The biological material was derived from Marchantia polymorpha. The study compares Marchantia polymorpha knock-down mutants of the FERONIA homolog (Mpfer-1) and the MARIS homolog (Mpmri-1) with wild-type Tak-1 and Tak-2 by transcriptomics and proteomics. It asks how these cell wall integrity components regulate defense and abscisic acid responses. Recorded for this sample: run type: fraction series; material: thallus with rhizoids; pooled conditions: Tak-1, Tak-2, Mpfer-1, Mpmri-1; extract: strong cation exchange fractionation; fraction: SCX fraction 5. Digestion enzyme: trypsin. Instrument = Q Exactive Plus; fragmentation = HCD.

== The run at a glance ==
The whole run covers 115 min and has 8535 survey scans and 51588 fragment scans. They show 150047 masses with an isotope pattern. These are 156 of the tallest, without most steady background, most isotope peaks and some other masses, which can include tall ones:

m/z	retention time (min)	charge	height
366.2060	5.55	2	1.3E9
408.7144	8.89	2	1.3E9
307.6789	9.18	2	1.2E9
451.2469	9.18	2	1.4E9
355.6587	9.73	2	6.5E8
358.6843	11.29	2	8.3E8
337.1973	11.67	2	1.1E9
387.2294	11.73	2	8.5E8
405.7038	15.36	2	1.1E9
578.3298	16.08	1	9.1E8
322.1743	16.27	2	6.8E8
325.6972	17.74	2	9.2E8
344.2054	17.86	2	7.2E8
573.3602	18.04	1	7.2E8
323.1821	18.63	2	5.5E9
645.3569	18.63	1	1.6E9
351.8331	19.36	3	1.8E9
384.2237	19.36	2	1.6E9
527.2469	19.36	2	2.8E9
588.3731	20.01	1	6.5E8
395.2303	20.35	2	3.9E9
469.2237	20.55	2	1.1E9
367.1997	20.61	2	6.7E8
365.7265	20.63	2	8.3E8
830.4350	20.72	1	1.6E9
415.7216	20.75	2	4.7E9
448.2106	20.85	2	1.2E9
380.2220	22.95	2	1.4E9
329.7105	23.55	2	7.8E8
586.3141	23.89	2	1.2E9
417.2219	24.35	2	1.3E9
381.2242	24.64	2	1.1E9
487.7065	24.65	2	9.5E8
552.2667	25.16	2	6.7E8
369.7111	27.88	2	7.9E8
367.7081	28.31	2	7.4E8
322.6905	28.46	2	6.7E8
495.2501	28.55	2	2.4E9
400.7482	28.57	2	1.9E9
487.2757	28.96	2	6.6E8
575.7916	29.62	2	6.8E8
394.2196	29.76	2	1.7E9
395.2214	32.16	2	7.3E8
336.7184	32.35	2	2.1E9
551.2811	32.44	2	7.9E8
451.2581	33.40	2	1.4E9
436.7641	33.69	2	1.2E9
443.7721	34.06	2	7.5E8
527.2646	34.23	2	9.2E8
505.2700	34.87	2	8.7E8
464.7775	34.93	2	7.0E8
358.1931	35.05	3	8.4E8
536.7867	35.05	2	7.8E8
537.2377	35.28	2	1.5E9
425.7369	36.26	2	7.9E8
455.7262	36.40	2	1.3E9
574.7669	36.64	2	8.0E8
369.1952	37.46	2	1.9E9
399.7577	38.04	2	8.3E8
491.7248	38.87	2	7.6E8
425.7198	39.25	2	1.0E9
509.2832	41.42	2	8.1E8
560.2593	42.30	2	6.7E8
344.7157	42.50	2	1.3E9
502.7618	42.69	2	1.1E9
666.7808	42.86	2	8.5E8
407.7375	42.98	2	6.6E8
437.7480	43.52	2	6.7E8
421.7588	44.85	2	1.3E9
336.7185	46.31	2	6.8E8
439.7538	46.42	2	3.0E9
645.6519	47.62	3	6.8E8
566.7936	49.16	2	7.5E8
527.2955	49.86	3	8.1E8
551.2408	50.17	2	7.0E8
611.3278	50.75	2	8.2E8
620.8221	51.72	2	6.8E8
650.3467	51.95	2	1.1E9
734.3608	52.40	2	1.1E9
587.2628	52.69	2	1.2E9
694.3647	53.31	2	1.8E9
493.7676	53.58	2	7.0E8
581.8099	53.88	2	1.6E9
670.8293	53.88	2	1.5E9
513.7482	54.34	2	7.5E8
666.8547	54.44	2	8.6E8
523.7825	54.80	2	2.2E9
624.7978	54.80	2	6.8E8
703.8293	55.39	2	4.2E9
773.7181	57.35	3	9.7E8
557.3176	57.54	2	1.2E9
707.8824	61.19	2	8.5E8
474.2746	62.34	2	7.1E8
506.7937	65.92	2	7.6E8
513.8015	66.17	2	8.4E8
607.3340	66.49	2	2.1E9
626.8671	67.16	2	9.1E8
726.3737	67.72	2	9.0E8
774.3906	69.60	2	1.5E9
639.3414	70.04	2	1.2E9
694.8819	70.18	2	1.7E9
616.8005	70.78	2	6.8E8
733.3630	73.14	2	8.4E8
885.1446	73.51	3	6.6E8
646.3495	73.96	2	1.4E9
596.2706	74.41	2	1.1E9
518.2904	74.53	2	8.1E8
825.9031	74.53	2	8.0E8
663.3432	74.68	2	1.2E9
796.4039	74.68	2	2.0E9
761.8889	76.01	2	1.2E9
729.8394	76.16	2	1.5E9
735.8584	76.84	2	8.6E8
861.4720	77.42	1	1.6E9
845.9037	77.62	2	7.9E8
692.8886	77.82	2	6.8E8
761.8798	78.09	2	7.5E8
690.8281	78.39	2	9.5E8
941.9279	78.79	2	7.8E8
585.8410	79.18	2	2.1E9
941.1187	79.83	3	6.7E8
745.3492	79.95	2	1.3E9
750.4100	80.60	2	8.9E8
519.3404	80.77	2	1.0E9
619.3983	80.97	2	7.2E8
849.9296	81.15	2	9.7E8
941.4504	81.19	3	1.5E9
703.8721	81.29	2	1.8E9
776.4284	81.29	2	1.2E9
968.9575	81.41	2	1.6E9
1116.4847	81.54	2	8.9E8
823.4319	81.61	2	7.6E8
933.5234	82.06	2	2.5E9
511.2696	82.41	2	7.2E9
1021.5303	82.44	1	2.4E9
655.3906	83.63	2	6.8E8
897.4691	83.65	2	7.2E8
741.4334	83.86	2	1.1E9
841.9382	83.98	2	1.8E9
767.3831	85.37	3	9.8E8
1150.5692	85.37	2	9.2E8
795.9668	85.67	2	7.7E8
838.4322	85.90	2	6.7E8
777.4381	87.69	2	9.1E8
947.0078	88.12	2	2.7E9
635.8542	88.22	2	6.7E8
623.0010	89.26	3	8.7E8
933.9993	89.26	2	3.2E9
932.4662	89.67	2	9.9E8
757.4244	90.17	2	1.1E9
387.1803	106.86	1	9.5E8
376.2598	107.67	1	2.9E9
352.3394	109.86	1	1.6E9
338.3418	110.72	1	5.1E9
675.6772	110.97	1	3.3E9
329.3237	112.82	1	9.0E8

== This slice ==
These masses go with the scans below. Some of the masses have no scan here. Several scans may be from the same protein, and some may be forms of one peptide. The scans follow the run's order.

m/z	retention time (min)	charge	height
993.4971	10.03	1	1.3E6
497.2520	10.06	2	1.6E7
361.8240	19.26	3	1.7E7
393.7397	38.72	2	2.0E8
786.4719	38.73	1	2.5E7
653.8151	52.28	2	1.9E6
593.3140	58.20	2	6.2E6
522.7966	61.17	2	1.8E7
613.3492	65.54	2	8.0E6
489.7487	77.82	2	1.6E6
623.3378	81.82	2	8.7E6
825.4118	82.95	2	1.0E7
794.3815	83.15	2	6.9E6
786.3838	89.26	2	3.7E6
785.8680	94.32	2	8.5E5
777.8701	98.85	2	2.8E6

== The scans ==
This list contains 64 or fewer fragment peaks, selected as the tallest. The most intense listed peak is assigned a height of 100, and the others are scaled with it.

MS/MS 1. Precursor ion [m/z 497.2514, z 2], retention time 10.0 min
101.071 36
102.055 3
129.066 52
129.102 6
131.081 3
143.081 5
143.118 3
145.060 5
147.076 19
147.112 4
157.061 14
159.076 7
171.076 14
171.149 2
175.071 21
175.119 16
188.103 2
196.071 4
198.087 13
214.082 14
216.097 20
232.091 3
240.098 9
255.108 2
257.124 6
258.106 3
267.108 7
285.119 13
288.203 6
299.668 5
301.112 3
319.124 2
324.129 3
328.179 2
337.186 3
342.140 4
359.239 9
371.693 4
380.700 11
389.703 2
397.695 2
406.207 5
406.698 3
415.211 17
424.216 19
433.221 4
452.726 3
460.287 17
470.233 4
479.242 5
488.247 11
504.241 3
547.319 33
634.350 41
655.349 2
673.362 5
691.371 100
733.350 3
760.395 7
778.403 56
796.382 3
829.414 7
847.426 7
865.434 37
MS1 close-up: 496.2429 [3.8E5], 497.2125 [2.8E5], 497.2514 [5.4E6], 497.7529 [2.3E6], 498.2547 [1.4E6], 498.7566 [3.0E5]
Rank 1: GASSGSSTALR
Probability correct: 0.99
Protein: DUF220 domain-containing protein (AXG93_3661s1430, A0A176VJI2)
Explained peaks:
101.071 36 a2+
102.055 3 ?
129.066 52 b2+
129.102 6 ?
131.081 3 int. AS-CO
143.081 5 ?
143.118 3 ?
145.060 5 int. SG
147.076 19 int. SS-CO
147.112 4 ?
157.061 14 int. SS-H2O
159.076 7 int. AS
171.076 14 ?
171.149 2 ?
175.071 21 int. SS
175.119 16 y1+
188.103 2 a3+
196.071 4 ?
198.087 13 b3-H2O+
214.082 14 int. SSG-H2O
216.097 20 b3+
232.091 3 int. SSG
240.098 9 ?
255.108 2 ?
257.124 6 ?
258.106 3 ?
267.108 7 ?
285.119 13 b4-H2O+
288.203 6 y2+
299.668 5 ?
301.112 3 ?
319.124 2 int. SSGS
324.129 3 ?
328.179 2 ?
337.186 3 y7-H2O++
342.140 4 b5-H2O+
359.239 9 y3+
371.693 4 ?
380.700 11 y8-H2O++
389.703 2 y8++
397.695 2 ?
406.207 5 ?
406.698 3 ?
415.211 17 ?
424.216 19 y9-H2O++
433.221 4 y9++
452.726 3 ?
460.287 17 y4+
470.233 4 ?
479.242 5 ?
488.247 11 prec-H2O++
504.241 3 ?
547.319 33 y5+
634.350 41 y6+
655.349 2 ?
673.362 5 y7-H2O+
691.371 100 y7+
733.350 3 ?
760.395 7 y8-H2O+
778.403 56 y8+
796.382 3 ?
829.414 7 ?
847.426 7 y9-H2O+
865.434 37 y9+

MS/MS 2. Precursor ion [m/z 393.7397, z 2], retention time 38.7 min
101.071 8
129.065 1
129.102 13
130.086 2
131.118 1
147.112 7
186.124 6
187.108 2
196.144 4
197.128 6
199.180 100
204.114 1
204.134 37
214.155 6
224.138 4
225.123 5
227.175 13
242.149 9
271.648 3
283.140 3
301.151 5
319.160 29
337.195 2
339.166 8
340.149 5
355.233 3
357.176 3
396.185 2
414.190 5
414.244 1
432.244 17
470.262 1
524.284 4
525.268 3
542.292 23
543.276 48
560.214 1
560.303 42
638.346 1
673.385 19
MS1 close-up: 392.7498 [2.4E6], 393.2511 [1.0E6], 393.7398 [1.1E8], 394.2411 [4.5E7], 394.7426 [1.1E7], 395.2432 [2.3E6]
Rank 1: LIQIDGK
Probability correct: 0.99
Protein: 40S ribosomal protein S4 (AXG93_2167s1280, A0A176W437)
Explained peaks:
101.071 8 immonium Q
129.065 1 ?
129.102 13 y1-H2O+
130.086 2 y1-NH3+
131.118 1 ?
147.112 7 y1+
186.124 6 y2-H2O+
187.108 2 y2-NH3+
196.144 4 ?
197.128 6 ?
199.180 100 a2+
204.114 1 ?
204.134 37 y2+
214.155 6 int. IQ-CO
224.138 4 ?
225.123 5 ?
227.175 13 b2+
242.149 9 int. IQ
271.648 3 y5-H2O++
283.140 3 ?
301.151 5 y3-H2O+
319.160 29 y3+
337.195 2 y6++
339.166 8 ?
340.149 5 ?
355.233 3 b3+
357.176 3 int. QID
396.185 2 ?
414.190 5 ?
414.244 1 ?
432.244 17 y4+
470.262 1 int. IQID
524.284 4 ?
525.268 3 ?
542.292 23 y5-H2O+
543.276 48 y5-NH3+
560.214 1 ?
560.303 42 y5+
638.346 1 ?
673.385 19 y6+

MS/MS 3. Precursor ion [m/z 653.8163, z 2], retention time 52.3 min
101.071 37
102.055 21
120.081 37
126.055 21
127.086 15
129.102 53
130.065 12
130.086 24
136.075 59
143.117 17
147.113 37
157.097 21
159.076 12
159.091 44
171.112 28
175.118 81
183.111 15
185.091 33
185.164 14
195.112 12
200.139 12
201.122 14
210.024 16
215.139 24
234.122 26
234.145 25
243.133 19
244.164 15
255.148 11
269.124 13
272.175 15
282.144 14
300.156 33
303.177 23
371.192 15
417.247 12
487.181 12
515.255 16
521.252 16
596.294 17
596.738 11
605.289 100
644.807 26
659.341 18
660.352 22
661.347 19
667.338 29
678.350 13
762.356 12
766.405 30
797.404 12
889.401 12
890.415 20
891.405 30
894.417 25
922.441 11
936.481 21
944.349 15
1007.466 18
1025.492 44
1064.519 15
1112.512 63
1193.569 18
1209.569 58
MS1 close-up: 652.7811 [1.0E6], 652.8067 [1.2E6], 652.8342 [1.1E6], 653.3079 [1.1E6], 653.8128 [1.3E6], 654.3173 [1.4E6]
Rank 1: no reliable match

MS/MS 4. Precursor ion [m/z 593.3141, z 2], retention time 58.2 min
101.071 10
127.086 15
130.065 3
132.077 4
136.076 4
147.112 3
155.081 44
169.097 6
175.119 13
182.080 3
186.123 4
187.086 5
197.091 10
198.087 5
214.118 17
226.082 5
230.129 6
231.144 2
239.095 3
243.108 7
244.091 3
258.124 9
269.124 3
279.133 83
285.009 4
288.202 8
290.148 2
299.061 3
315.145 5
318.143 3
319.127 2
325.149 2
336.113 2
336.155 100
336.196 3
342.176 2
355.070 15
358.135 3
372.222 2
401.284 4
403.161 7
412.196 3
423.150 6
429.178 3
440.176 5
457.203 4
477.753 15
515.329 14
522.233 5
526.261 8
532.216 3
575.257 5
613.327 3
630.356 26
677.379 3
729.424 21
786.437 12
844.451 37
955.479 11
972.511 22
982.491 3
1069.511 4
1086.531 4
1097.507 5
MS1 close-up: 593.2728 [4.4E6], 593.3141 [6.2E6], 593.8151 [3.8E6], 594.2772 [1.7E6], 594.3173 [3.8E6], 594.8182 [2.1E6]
Rank 1: VNQDVDNLLR
Probability correct: 0.99
Protein: Uncharacterized protein (AXG93_3507s1260, A0A176VEC6)
Explained peaks:
101.071 10 immonium Q
127.086 15 ?
130.065 3 ?
132.077 4 ?
136.076 4 ?
147.112 3 ?
155.081 44 ?
169.097 6 ?
175.119 13 y1+
182.080 3 ?
186.123 4 a2+
187.086 5 ?
197.091 10 b2-NH3+
198.087 5 ?
214.118 17 b2+
226.082 5 ?
230.129 6 ?
231.144 2 ?
239.095 3 ?
243.108 7 ?
244.091 3 ?
258.124 9 ?
269.124 3 ?
279.133 83 ?
285.009 4 ?
288.202 8 y2+
290.148 2 ?
299.061 3 ?
315.145 5 ?
318.143 3 ?
319.127 2 ?
325.149 2 b3-NH3+
336.113 2 ?
336.155 100 ?
336.196 3 ?
342.176 2 b3+
355.070 15 ?
358.135 3 int. NQD
372.222 2 ?
401.284 4 y3+
403.161 7 ?
412.196 3 ?
423.150 6 ?
429.178 3 ?
440.176 5 b4-NH3+
457.203 4 b4+
477.753 15 y8-H2O++
515.329 14 y4+
522.233 5 ?
526.261 8 ?
532.216 3 ?
575.257 5 ?
613.327 3 y5-NH3+
630.356 26 y5+
677.379 3 ?
729.424 21 y6+
786.437 12 ?
844.451 37 y7+
955.479 11 y8-NH3+
972.511 22 y8+
982.491 3 ?
1069.511 4 ?
1086.531 4 ?
1097.507 5 ?

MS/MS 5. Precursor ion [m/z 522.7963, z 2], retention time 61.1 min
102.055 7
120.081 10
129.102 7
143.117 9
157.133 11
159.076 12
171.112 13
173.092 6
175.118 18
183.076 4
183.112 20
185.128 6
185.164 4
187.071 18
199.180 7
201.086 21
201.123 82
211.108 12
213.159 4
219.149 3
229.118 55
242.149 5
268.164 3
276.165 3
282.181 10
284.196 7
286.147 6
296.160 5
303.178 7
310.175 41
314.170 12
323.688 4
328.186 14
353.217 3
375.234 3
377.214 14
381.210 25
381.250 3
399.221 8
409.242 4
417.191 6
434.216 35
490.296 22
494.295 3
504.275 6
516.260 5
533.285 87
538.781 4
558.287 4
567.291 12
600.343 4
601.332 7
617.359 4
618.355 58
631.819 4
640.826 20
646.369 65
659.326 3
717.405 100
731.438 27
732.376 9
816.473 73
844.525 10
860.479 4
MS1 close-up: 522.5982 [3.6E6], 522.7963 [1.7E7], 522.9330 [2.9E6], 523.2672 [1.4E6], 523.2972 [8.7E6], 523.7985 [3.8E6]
Rank 1: EVVAIVMQR
Probability correct: 0.99
Protein: 40S ribosomal protein S4 (AXG93_2167s1280, A0A176W437)
Explained peaks:
102.055 7 a1+
120.081 10 ?
129.102 7 ?
143.117 9 int. VA-CO
157.133 11 int. AI-CO
159.076 12 ?
171.112 13 int. VA
173.092 6 ?
175.118 18 y1+
183.076 4 ?
183.112 20 ?
185.128 6 int. AI
185.164 4 int. IV-CO
187.071 18 ?
199.180 7 ?
201.086 21 ?
201.123 82 a2+
211.108 12 b2-H2O+
213.159 4 int. IV
219.149 3 ?
229.118 55 b2+
242.149 5 ?
268.164 3 ?
276.165 3 ?
282.181 10 ?
284.196 7 int. VAI
286.147 6 y2-NH3+
296.160 5 ?
303.178 7 y2+
310.175 41 b3-H2O+
314.170 12 ?
323.688 4 y5++
328.186 14 b3+
353.217 3 ?
375.234 3 ?
377.214 14 ?
381.210 25 b4-H2O+
381.250 3 ?
399.221 8 b4+
409.242 4 ?
417.191 6 y3-NH3+
434.216 35 y3+
490.296 22 ?
494.295 3 b5-H2O+
504.275 6 ?
516.260 5 y4-NH3+
533.285 87 y4+
538.781 4 ?
558.287 4 ?
567.291 12 ?
600.343 4 ?
601.332 7 ?
617.359 4 ?
618.355 58 ?
631.819 4 ?
640.826 20 ?
646.369 65 y5+
659.326 3 ?
717.405 100 y6+
731.438 27 ?
732.376 9 ?
816.473 73 y7+
844.525 10 ?
860.479 4 ?
Probable second peptide in the scan: DAVFGTDKDIEVTR/3 at m/z 522.60, with b2+ 187.07, y2+ 276.17, y3+ 375.23, y4+ 504.28, y5+ 617.36, y7+ 860.48

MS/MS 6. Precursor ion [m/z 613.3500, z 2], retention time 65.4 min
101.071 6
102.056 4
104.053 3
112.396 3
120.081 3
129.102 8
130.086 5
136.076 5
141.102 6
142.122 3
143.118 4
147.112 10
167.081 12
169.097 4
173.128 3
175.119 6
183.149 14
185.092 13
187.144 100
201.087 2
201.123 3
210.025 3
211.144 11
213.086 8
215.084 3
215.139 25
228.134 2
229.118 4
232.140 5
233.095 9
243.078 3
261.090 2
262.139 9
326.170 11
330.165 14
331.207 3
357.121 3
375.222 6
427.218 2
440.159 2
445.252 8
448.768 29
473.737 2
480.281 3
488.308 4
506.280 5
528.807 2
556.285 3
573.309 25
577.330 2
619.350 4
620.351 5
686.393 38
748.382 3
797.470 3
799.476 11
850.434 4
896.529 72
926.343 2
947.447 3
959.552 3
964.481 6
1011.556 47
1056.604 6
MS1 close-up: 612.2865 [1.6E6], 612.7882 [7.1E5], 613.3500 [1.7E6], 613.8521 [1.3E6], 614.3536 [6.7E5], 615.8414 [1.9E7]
Rank 1: TIDPIIQNVGR
Probability correct: 0.99
Protein: DUF220 domain-containing protein (AXG93_3661s1430, A0A176VJI2)
Explained peaks:
101.071 6 immonium Q
102.056 4 ?
104.053 3 ?
112.396 3 ?
120.081 3 ?
129.102 8 ?
130.086 5 ?
136.076 5 ?
141.102 6 ?
142.122 3 ?
143.118 4 ?
147.112 10 ?
167.081 12 ?
169.097 4 ?
173.128 3 ?
175.119 6 y1+
183.149 14 int. PI-CO
185.092 13 int. DP-CO
187.144 100 a2+
201.087 2 ?
201.123 3 int. ID-CO
210.025 3 ?
211.144 11 int. PI
213.086 8 int. DP
215.084 3 ?
215.139 25 b2+
228.134 2 ?
229.118 4 int. ID
232.140 5 y2+
233.095 9 ?
243.078 3 ?
261.090 2 ?
262.139 9 ?
326.170 11 int. IDP
330.165 14 b3+
331.207 3 y3+
357.121 3 ?
375.222 6 ?
427.218 2 b4+
440.159 2 ?
445.252 8 y4+
448.768 29 y8++
473.737 2 ?
480.281 3 ?
488.308 4 ?
506.280 5 y9++
528.807 2 ?
556.285 3 y5-NH3+
573.309 25 y5+
577.330 2 ?
619.350 4 ?
620.351 5 ?
686.393 38 y6+
748.382 3 ?
797.470 3 ?
799.476 11 y7+
850.434 4 ?
896.529 72 y8+
926.343 2 ?
947.447 3 ?
959.552 3 ?
964.481 6 ?
1011.556 47 y9+
1056.604 6 ?

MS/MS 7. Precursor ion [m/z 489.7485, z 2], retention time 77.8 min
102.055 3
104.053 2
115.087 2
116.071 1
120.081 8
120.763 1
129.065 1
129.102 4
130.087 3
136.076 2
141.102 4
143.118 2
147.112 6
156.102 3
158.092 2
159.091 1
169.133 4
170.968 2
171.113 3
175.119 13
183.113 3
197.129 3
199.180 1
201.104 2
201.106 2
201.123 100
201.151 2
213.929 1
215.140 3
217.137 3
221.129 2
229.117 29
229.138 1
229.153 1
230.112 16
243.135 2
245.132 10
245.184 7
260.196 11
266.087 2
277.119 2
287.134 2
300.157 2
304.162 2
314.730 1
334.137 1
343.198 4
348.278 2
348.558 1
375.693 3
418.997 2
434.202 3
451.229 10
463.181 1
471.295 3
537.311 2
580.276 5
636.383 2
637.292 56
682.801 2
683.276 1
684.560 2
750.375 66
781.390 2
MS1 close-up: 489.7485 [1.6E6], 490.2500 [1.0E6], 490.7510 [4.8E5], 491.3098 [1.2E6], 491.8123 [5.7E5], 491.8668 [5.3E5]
Rank 1: DILGEFER
Probability correct: 0.99
Protein: Uncharacterized protein (AXG93_3507s1260, A0A176VEC6)
Explained peaks:
102.055 3 immonium E
104.053 2 ?
115.087 2 ?
116.071 1 ?
120.081 8 immonium F
120.763 1 ?
129.065 1 ?
129.102 4 ?
130.087 3 ?
136.076 2 ?
141.102 4 ?
143.118 2 int. LG-CO
147.112 6 ?
156.102 3 ?
158.092 2 y1-NH3+
159.091 1 ?
169.133 4 ?
170.968 2 ?
171.113 3 int. LG
175.119 13 y1+
183.113 3 ?
197.129 3 ?
199.180 1 ?
201.104 2 ?
201.106 2 ?
201.123 100 a2+
201.151 2 ?
213.929 1 ?
215.140 3 ?
217.137 3 ?
221.129 2 ?
229.117 29 b2+
229.138 1 ?
229.153 1 ?
230.112 16 ?
243.135 2 ?
245.132 10 ?
245.184 7 ?
260.196 11 ?
266.087 2 ?
277.119 2 int. EF
287.134 2 y2-NH3+
300.157 2 int. LGE
304.162 2 y2+
314.730 1 ?
334.137 1 int. GEF
343.198 4 ?
348.278 2 ?
348.558 1 ?
375.693 3 y6++
418.997 2 ?
434.202 3 y3-NH3+
451.229 10 y3+
463.181 1 int. GEFE
471.295 3 ?
537.311 2 ?
580.276 5 y4+
636.383 2 ?
637.292 56 y5+
682.801 2 ?
683.276 1 ?
684.560 2 ?
750.375 66 y6+
781.390 2 ?

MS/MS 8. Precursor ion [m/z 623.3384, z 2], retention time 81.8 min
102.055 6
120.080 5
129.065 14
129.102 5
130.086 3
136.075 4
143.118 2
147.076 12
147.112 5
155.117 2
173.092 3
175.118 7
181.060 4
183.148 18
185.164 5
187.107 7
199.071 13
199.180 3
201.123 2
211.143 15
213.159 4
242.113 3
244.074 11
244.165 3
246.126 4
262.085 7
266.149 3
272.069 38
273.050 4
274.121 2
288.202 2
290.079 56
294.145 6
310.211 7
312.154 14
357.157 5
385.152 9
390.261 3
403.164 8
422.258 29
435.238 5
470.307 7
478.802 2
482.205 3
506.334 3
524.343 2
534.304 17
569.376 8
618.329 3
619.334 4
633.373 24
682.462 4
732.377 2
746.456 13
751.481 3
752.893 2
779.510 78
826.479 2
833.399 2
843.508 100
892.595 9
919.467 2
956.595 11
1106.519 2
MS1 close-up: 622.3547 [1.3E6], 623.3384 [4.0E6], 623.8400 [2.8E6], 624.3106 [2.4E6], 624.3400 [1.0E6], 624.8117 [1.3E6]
Rank 1: EC[Carbamidomethyl]LPLVVM[Oxidation]LR
Probability correct: 0.99
Protein: 40S ribosomal protein S4 (AXG93_2167s1280, A0A176W437)
Explained peaks:
102.055 6 a1+
120.080 5 ?
129.065 14 ?
129.102 5 ?
130.086 3 ?
136.075 4 ?
143.118 2 ?
147.076 12 ?
147.112 5 ?
155.117 2 ?
173.092 3 ?
175.118 7 y1+
181.060 4 ?
183.148 18 int. LP-CO
185.164 5 int. LV-CO
187.107 7 ?
199.071 13 ?
199.180 3 ?
201.123 2 ?
211.143 15 int. LP
213.159 4 int. LV
242.113 3 ?
244.074 11 ?
244.165 3 ?
246.126 4 int. C[Carbamidomethyl]L-CO
262.085 7 a2+
266.149 3 ?
272.069 38 b2-H2O+
273.050 4 ?
274.121 2 int. C[Carbamidomethyl]L
288.202 2 y2+
290.079 56 b2+
294.145 6 ?
310.211 7 int. PLV
312.154 14 ?
357.157 5 ?
385.152 9 b3-H2O+
390.261 3 y7-CH4SO++
403.164 8 b3+
422.258 29 y7++
435.238 5 y3+
470.307 7 y4-CH4SO+
478.802 2 y8++
482.205 3 b4-H2O+
506.334 3 ?
524.343 2 ?
534.304 17 y4+
569.376 8 y5-CH4SO+
618.329 3 ?
619.334 4 ?
633.373 24 y5+
682.462 4 y6-CH4SO+
732.377 2 ?
746.456 13 y6+
751.481 3 ?
752.893 2 ?
779.510 78 y7-CH4SO+
826.479 2 y7-NH3+
833.399 2 ?
843.508 100 y7+
892.595 9 y8-CH4SO+
919.467 2 ?
956.595 11 y8+
1106.519 2 ?

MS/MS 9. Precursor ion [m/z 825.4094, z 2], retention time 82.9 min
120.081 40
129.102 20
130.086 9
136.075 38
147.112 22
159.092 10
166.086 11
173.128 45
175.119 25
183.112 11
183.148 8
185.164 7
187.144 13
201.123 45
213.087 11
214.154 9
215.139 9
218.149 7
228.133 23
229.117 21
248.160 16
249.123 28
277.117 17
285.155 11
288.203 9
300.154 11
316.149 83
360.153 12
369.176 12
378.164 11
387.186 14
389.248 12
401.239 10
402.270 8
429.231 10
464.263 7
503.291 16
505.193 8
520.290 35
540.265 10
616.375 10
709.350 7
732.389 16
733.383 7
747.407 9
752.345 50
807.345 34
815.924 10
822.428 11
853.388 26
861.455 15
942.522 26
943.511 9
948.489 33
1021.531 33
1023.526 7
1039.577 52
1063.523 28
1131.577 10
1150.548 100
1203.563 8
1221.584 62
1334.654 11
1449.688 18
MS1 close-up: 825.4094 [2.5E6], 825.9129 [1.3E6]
Rank 1: SIDLASDSNMLNTLR
Probability correct: 0.99
Protein: Probable UDP-N-acetylglucosamine--peptide N-acetylglucosaminyltransferase SPINDLY (AXG93_939s1350, A0A176VNS1)
Explained peaks:
120.081 40 ?
129.102 20 ?
130.086 9 ?
136.075 38 ?
147.112 22 ?
159.092 10 ?
166.086 11 ?
173.128 45 a2+
175.119 25 y1+
183.112 11 b2-H2O+
183.148 8 ?
185.164 7 ?
187.144 13 int. TL-CO
201.123 45 b2+
213.087 11 ?
214.154 9 ?
215.139 9 int. TL
218.149 7 ?
228.133 23 int. LN
229.117 21 int. ID
248.160 16 ?
249.123 28 ?
277.117 17 ?
285.155 11 ?
288.203 9 y2+
300.154 11 int. DLA
316.149 83 b3+
360.153 12 ?
369.176 12 ?
378.164 11 ?
387.186 14 int. DLAS
389.248 12 y3+
401.239 10 a4+
402.270 8 ?
429.231 10 b4+
464.263 7 ?
503.291 16 y4+
505.193 8 ?
520.290 35 ?
540.265 10 ?
616.375 10 y5+
709.350 7 ?
732.389 16 ?
733.383 7 ?
747.407 9 y6+
752.345 50 ?
807.345 34 ?
815.924 10 ?
822.428 11 ?
853.388 26 ?
861.455 15 y7+
942.522 26 ?
943.511 9 ?
948.489 33 y8+
1021.531 33 ?
1023.526 7 ?
1039.577 52 ?
1063.523 28 y9+
1131.577 10 ?
1150.548 100 y10+
1203.563 8 y11-H2O+
1221.584 62 y11+
1334.654 11 y12+
1449.688 18 y13+

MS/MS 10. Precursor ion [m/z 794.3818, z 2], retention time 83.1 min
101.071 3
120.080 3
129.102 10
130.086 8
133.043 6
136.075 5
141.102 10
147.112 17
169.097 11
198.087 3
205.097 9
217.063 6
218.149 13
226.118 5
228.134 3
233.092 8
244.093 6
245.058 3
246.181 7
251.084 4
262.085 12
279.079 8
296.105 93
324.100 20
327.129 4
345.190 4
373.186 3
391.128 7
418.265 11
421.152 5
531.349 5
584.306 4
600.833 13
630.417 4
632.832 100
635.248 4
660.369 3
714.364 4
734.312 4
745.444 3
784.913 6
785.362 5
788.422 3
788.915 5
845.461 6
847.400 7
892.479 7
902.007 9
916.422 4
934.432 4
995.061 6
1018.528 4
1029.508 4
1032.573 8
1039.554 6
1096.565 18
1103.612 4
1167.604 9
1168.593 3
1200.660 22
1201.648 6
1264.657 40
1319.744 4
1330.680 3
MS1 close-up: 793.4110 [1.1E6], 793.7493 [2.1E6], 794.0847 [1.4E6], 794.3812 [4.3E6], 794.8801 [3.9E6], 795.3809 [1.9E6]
Rank 1: C[Carbamidomethyl]YPAGFM[Oxidation]DVISIAK
Probability correct: 0.99
Protein: 40S ribosomal protein S4 (AXG93_2167s1280, A0A176W437)
Explained peaks:
101.071 3 ?
120.080 3 immonium F
129.102 10 y1-H2O+
130.086 8 y1-NH3+
133.043 6 a1+
136.075 5 immonium Y
141.102 10 int. PA-CO
147.112 17 y1+
169.097 11 int. PA
198.087 3 ?
205.097 9 int. GF
217.063 6 ?
218.149 13 y2+
226.118 5 int. PAG
228.134 3 ?
233.092 8 ?
244.093 6 ?
245.058 3 ?
246.181 7 ?
251.084 4 ?
262.085 12 ?
279.079 8 ?
296.105 93 a2+
324.100 20 b2+
327.129 4 ?
345.190 4 ?
373.186 3 int. PAGF
391.128 7 ?
418.265 11 y4+
421.152 5 b3+
531.349 5 y5+
584.306 4 y11++
600.833 13 y12-CH4SO++
630.417 4 y6+
632.832 100 y12++
635.248 4 int. PAGFM[Oxidation]D
660.369 3 ?
714.364 4 y13++
734.312 4 ?
745.444 3 y7+
784.913 6 ?
785.362 5 ?
788.422 3 ?
788.915 5 ?
845.461 6 ?
847.400 7 ?
892.479 7 y8+
902.007 9 ?
916.422 4 ?
934.432 4 ?
995.061 6 ?
1018.528 4 ?
1029.508 4 ?
1032.573 8 y10-CH4SO+
1039.554 6 y9+
1096.565 18 y10+
1103.612 4 y11-CH4SO+
1167.604 9 y11+
1168.593 3 ?
1200.660 22 y12-CH4SO+
1201.648 6 ?
1264.657 40 y12+
1319.744 4 ?
1330.680 3 ?

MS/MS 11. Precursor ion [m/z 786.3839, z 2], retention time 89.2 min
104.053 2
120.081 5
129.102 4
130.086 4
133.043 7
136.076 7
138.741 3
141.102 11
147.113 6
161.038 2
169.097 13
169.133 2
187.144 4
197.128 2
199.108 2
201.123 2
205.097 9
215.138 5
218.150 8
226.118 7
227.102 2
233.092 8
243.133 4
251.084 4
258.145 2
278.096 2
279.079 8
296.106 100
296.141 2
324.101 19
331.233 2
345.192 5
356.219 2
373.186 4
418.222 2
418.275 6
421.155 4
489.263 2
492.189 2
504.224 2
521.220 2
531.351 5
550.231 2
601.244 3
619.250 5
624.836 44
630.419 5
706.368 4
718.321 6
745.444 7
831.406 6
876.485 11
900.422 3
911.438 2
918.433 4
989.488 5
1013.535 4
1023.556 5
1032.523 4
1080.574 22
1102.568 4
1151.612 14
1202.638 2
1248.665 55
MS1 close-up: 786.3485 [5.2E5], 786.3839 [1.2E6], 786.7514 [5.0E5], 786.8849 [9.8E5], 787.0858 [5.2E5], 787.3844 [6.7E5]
Against scan 10, the neutral mass is about 16.00 Da lighter. Shared peaks include scan 10's b2+, b3+, y1+, y2+, y5+, y6+ and y7+. Shifted by that mass: that scan's y8+ to 876.49, y9+ to 1023.56, y10+ to 1080.57, y11+ to 1151.61, y12+ to 1248.67.
Rank 1: C[Carbamidomethyl]YPAGFMDVISIAK
Probability correct: 0.99
Protein: 40S ribosomal protein S4 (AXG93_2167s1280, A0A176W437)
Explained peaks:
104.053 2 immonium M
120.081 5 immonium F
129.102 4 y1-H2O+
130.086 4 y1-NH3+
133.043 7 a1+
136.076 7 immonium Y
138.741 3 ?
141.102 11 int. PA-CO
147.113 6 y1+
161.038 2 ?
169.097 13 int. PA
169.133 2 ?
187.144 4 ?
197.128 2 ?
199.108 2 ?
201.123 2 y2-NH3+
205.097 9 int. GF
215.138 5 ?
218.150 8 y2+
226.118 7 int. PAG
227.102 2 ?
233.092 8 ?
243.133 4 ?
251.084 4 ?
258.145 2 ?
278.096 2 ?
279.079 8 ?
296.106 100 a2+
296.141 2 ?
324.101 19 b2+
331.233 2 y3+
345.192 5 ?
356.219 2 ?
373.186 4 int. PAGF
418.222 2 ?
418.275 6 ?
421.155 4 b3+
489.263 2 ?
492.189 2 b4+
504.224 2 int. PAGFM
521.220 2 ?
531.351 5 y5+
550.231 2 ?
601.244 3 ?
619.250 5 int. PAGFMD
624.836 44 y12++
630.419 5 y6+
706.368 4 y13++
718.321 6 ?
745.444 7 y7+
831.406 6 ?
876.485 11 y8+
900.422 3 ?
911.438 2 ?
918.433 4 ?
989.488 5 ?
1013.535 4 ?
1023.556 5 y9+
1032.523 4 ?
1080.574 22 y10+
1102.568 4 ?
1151.612 14 y11+
1202.638 2 ?
1248.665 55 y12+

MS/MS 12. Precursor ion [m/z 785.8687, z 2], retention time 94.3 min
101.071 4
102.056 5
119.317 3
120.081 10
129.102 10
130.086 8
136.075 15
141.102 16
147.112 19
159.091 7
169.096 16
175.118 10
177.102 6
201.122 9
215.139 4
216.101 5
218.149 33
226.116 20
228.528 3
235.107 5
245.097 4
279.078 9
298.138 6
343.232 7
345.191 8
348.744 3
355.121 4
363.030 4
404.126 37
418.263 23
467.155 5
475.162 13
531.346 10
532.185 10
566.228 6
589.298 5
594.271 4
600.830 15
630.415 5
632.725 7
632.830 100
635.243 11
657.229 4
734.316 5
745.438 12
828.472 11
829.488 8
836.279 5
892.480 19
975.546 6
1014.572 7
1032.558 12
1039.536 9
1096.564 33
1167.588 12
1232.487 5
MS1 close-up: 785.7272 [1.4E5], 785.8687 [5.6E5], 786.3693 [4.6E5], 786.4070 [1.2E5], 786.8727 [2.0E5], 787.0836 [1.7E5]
Relative to scan 10, this peptide measures about 17.03 Da lighter. Shared peaks include that scan's y4+, y5+, y6+, y7+, y8+, y9+, y10+ and y12++. Shifted by that mass: that scan's b3+ to 404.13.
Rank 1: C[Pyro-carbamidomethyl]YPAGFM[Oxidation]DVISIAK
Probability correct: 0.75
Next best: none of these - 0.25
Protein: 40S ribosomal protein S4 (AXG93_2167s1280, A0A176W437), if the peptide is right
Explained peaks:
101.071 4 ?
102.056 5 ?
119.317 3 ?
120.081 10 immonium F
129.102 10 y1-H2O+
130.086 8 y1-NH3+
136.075 15 immonium Y
141.102 16 int. PA-CO
147.112 19 y1+
159.091 7 ?
169.096 16 int. PA
175.118 10 ?
177.102 6 ?
201.122 9 y2-NH3+
215.139 4 ?
216.101 5 ?
218.149 33 y2+
226.116 20 int. PAG
228.528 3 ?
235.107 5 ?
245.097 4 ?
279.078 9 a2+
298.138 6 ?
343.232 7 ?
345.191 8 ?
348.744 3 ?
355.121 4 ?
363.030 4 ?
404.126 37 b3+
418.263 23 y4+
467.155 5 int. GFM[Oxidation]D
475.162 13 b4+
531.346 10 y5+
532.185 10 b5+
566.228 6 ?
589.298 5 ?
594.271 4 ?
600.830 15 y12-CH4SO++
630.415 5 y6+
632.725 7 ?
632.830 100 y12++
635.243 11 int. PAGFM[Oxidation]D
657.229 4 ?
734.316 5 ?
745.438 12 y7+
828.472 11 y8-CH4SO+
829.488 8 ?
836.279 5 ?
892.480 19 y8+
975.546 6 y9-CH4SO+
1014.572 7 ?
1032.558 12 ?
1039.536 9 y9+
1096.564 33 y10+
1167.588 12 ?
1232.487 5 ?

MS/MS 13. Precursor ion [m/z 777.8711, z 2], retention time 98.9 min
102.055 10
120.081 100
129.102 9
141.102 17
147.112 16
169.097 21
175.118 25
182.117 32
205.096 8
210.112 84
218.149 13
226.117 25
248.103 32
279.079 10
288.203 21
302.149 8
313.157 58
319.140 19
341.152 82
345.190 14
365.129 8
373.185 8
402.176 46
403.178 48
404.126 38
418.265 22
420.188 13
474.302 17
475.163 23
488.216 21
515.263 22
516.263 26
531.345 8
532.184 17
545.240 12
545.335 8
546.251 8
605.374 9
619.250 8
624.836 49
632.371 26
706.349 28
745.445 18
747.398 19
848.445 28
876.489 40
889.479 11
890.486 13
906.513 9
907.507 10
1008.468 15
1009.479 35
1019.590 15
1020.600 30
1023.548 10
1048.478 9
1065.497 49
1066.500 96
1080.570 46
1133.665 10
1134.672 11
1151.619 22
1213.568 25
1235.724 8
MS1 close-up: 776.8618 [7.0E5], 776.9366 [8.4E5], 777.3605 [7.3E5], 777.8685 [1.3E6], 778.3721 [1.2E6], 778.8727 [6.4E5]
Against scan 11, the neutral mass is about 17.03 Da lighter. The peaks in common include that scan's y2+, y5+, y7+, y8+, y9+, y10+, y11+ and y12++. Shifted by that mass: that scan's b3+ to 404.13, b4+ to 475.16.
Rank 1: C[Pyro-carbamidomethyl]YPAGFMDVISIAK
Probability correct: 0.75
Next best: none of these - 0.25
Protein: 40S ribosomal protein S4 (AXG93_2167s1280, A0A176W437), if the peptide is right
Explained peaks:
102.055 10 ?
120.081 100 immonium F
129.102 9 y1-H2O+
141.102 17 ?
147.112 16 y1+
169.097 21 ?
175.118 25 ?
182.117 32 ?
205.096 8 ?
210.112 84 ?
218.149 13 y2+
226.117 25 int. PAG
248.103 32 ?
279.079 10 a2+
288.203 21 ?
302.149 8 ?
313.157 58 ?
319.140 19 ?
341.152 82 ?
345.190 14 ?
365.129 8 ?
373.185 8 int. PAGF
402.176 46 ?
403.178 48 ?
404.126 38 b3+
418.265 22 y4+
420.188 13 ?
474.302 17 ?
475.163 23 b4+
488.216 21 ?
515.263 22 ?
516.263 26 ?
531.345 8 y5+
532.184 17 b5+
545.240 12 ?
545.335 8 ?
546.251 8 ?
605.374 9 ?
619.250 8 int. PAGFMD
624.836 49 y12++
632.371 26 ?
706.349 28 ?
745.445 18 y7+
747.398 19 ?
848.445 28 ?
876.489 40 y8+
889.479 11 ?
890.486 13 ?
906.513 9 ?
907.507 10 ?
1008.468 15 ?
1009.479 35 ?
1019.590 15 ?
1020.600 30 ?
1023.548 10 y9+
1048.478 9 ?
1065.497 49 ?
1066.500 96 ?
1080.570 46 y10+
1133.665 10 ?
1134.672 11 ?
1151.619 22 y11+
1213.568 25 ?
1235.724 8 ?

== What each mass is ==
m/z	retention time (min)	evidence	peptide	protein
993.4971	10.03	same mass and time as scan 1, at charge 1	GASSGSSTALR	DUF220 domain-containing protein (A0A176VJI2)
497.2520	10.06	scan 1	GASSGSSTALR	DUF220 domain-containing protein (A0A176VJI2)
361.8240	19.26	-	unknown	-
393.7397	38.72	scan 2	LIQIDGK	40S ribosomal protein S4 (A0A176W437)
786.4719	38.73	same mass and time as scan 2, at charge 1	LIQIDGK	40S ribosomal protein S4 (A0A176W437)
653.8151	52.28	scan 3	unknown	-
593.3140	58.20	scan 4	VNQDVDNLLR	Uncharacterized protein (A0A176VEC6)
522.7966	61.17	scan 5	EVVAIVMQR	40S ribosomal protein S4 (A0A176W437)
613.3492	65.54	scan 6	TIDPIIQNVGR	DUF220 domain-containing protein (A0A176VJI2)
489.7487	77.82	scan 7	DILGEFER	Uncharacterized protein (A0A176VEC6)
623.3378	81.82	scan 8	EC[Carbamidomethyl]LPLVVM[Oxidation]LR	40S ribosomal protein S4 (A0A176W437)
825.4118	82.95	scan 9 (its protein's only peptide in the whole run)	SIDLASDSNMLNTLR	Probable UDP-N-acetylglucosamine--peptide N-acetylglucosaminyltransferase SPINDLY (A0A176VNS1) (rests on one peptide)
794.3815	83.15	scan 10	C[Carbamidomethyl]YPAGFM[Oxidation]DVISIAK	40S ribosomal protein S4 (A0A176W437)
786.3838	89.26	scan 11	C[Carbamidomethyl]YPAGFMDVISIAK	40S ribosomal protein S4 (A0A176W437)
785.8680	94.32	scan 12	C[Pyro-carbamidomethyl]YPAGFM[Oxidation]DVISIAK (uncertain)	40S ribosomal protein S4 (A0A176W437), if the peptide is right
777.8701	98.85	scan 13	C[Pyro-carbamidomethyl]YPAGFMDVISIAK (uncertain)	40S ribosomal protein S4 (A0A176W437), if the peptide is right

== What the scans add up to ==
- Scans 1 and 6: 2 peptides of DUF220 domain-containing protein (AXG93_3661s1430, A0A176VJI2). These scans cover residues 2-12 and 59-69 of its 358 residues.
- Scans 2, 5, 8, 10 and 11: 4 peptides of 40S ribosomal protein S4 (AXG93_2167s1280, A0A176W437). These scans cover residues 40-49, 60-75 and 81-94 of its 263 residues. Scans 12 and 13 may belong here too.
- Scans 4 and 7: 2 peptides of Uncharacterized protein (AXG93_3507s1260, A0A176VEC6). These scans cover residues 282-291 and 319-326 of its 365 residues.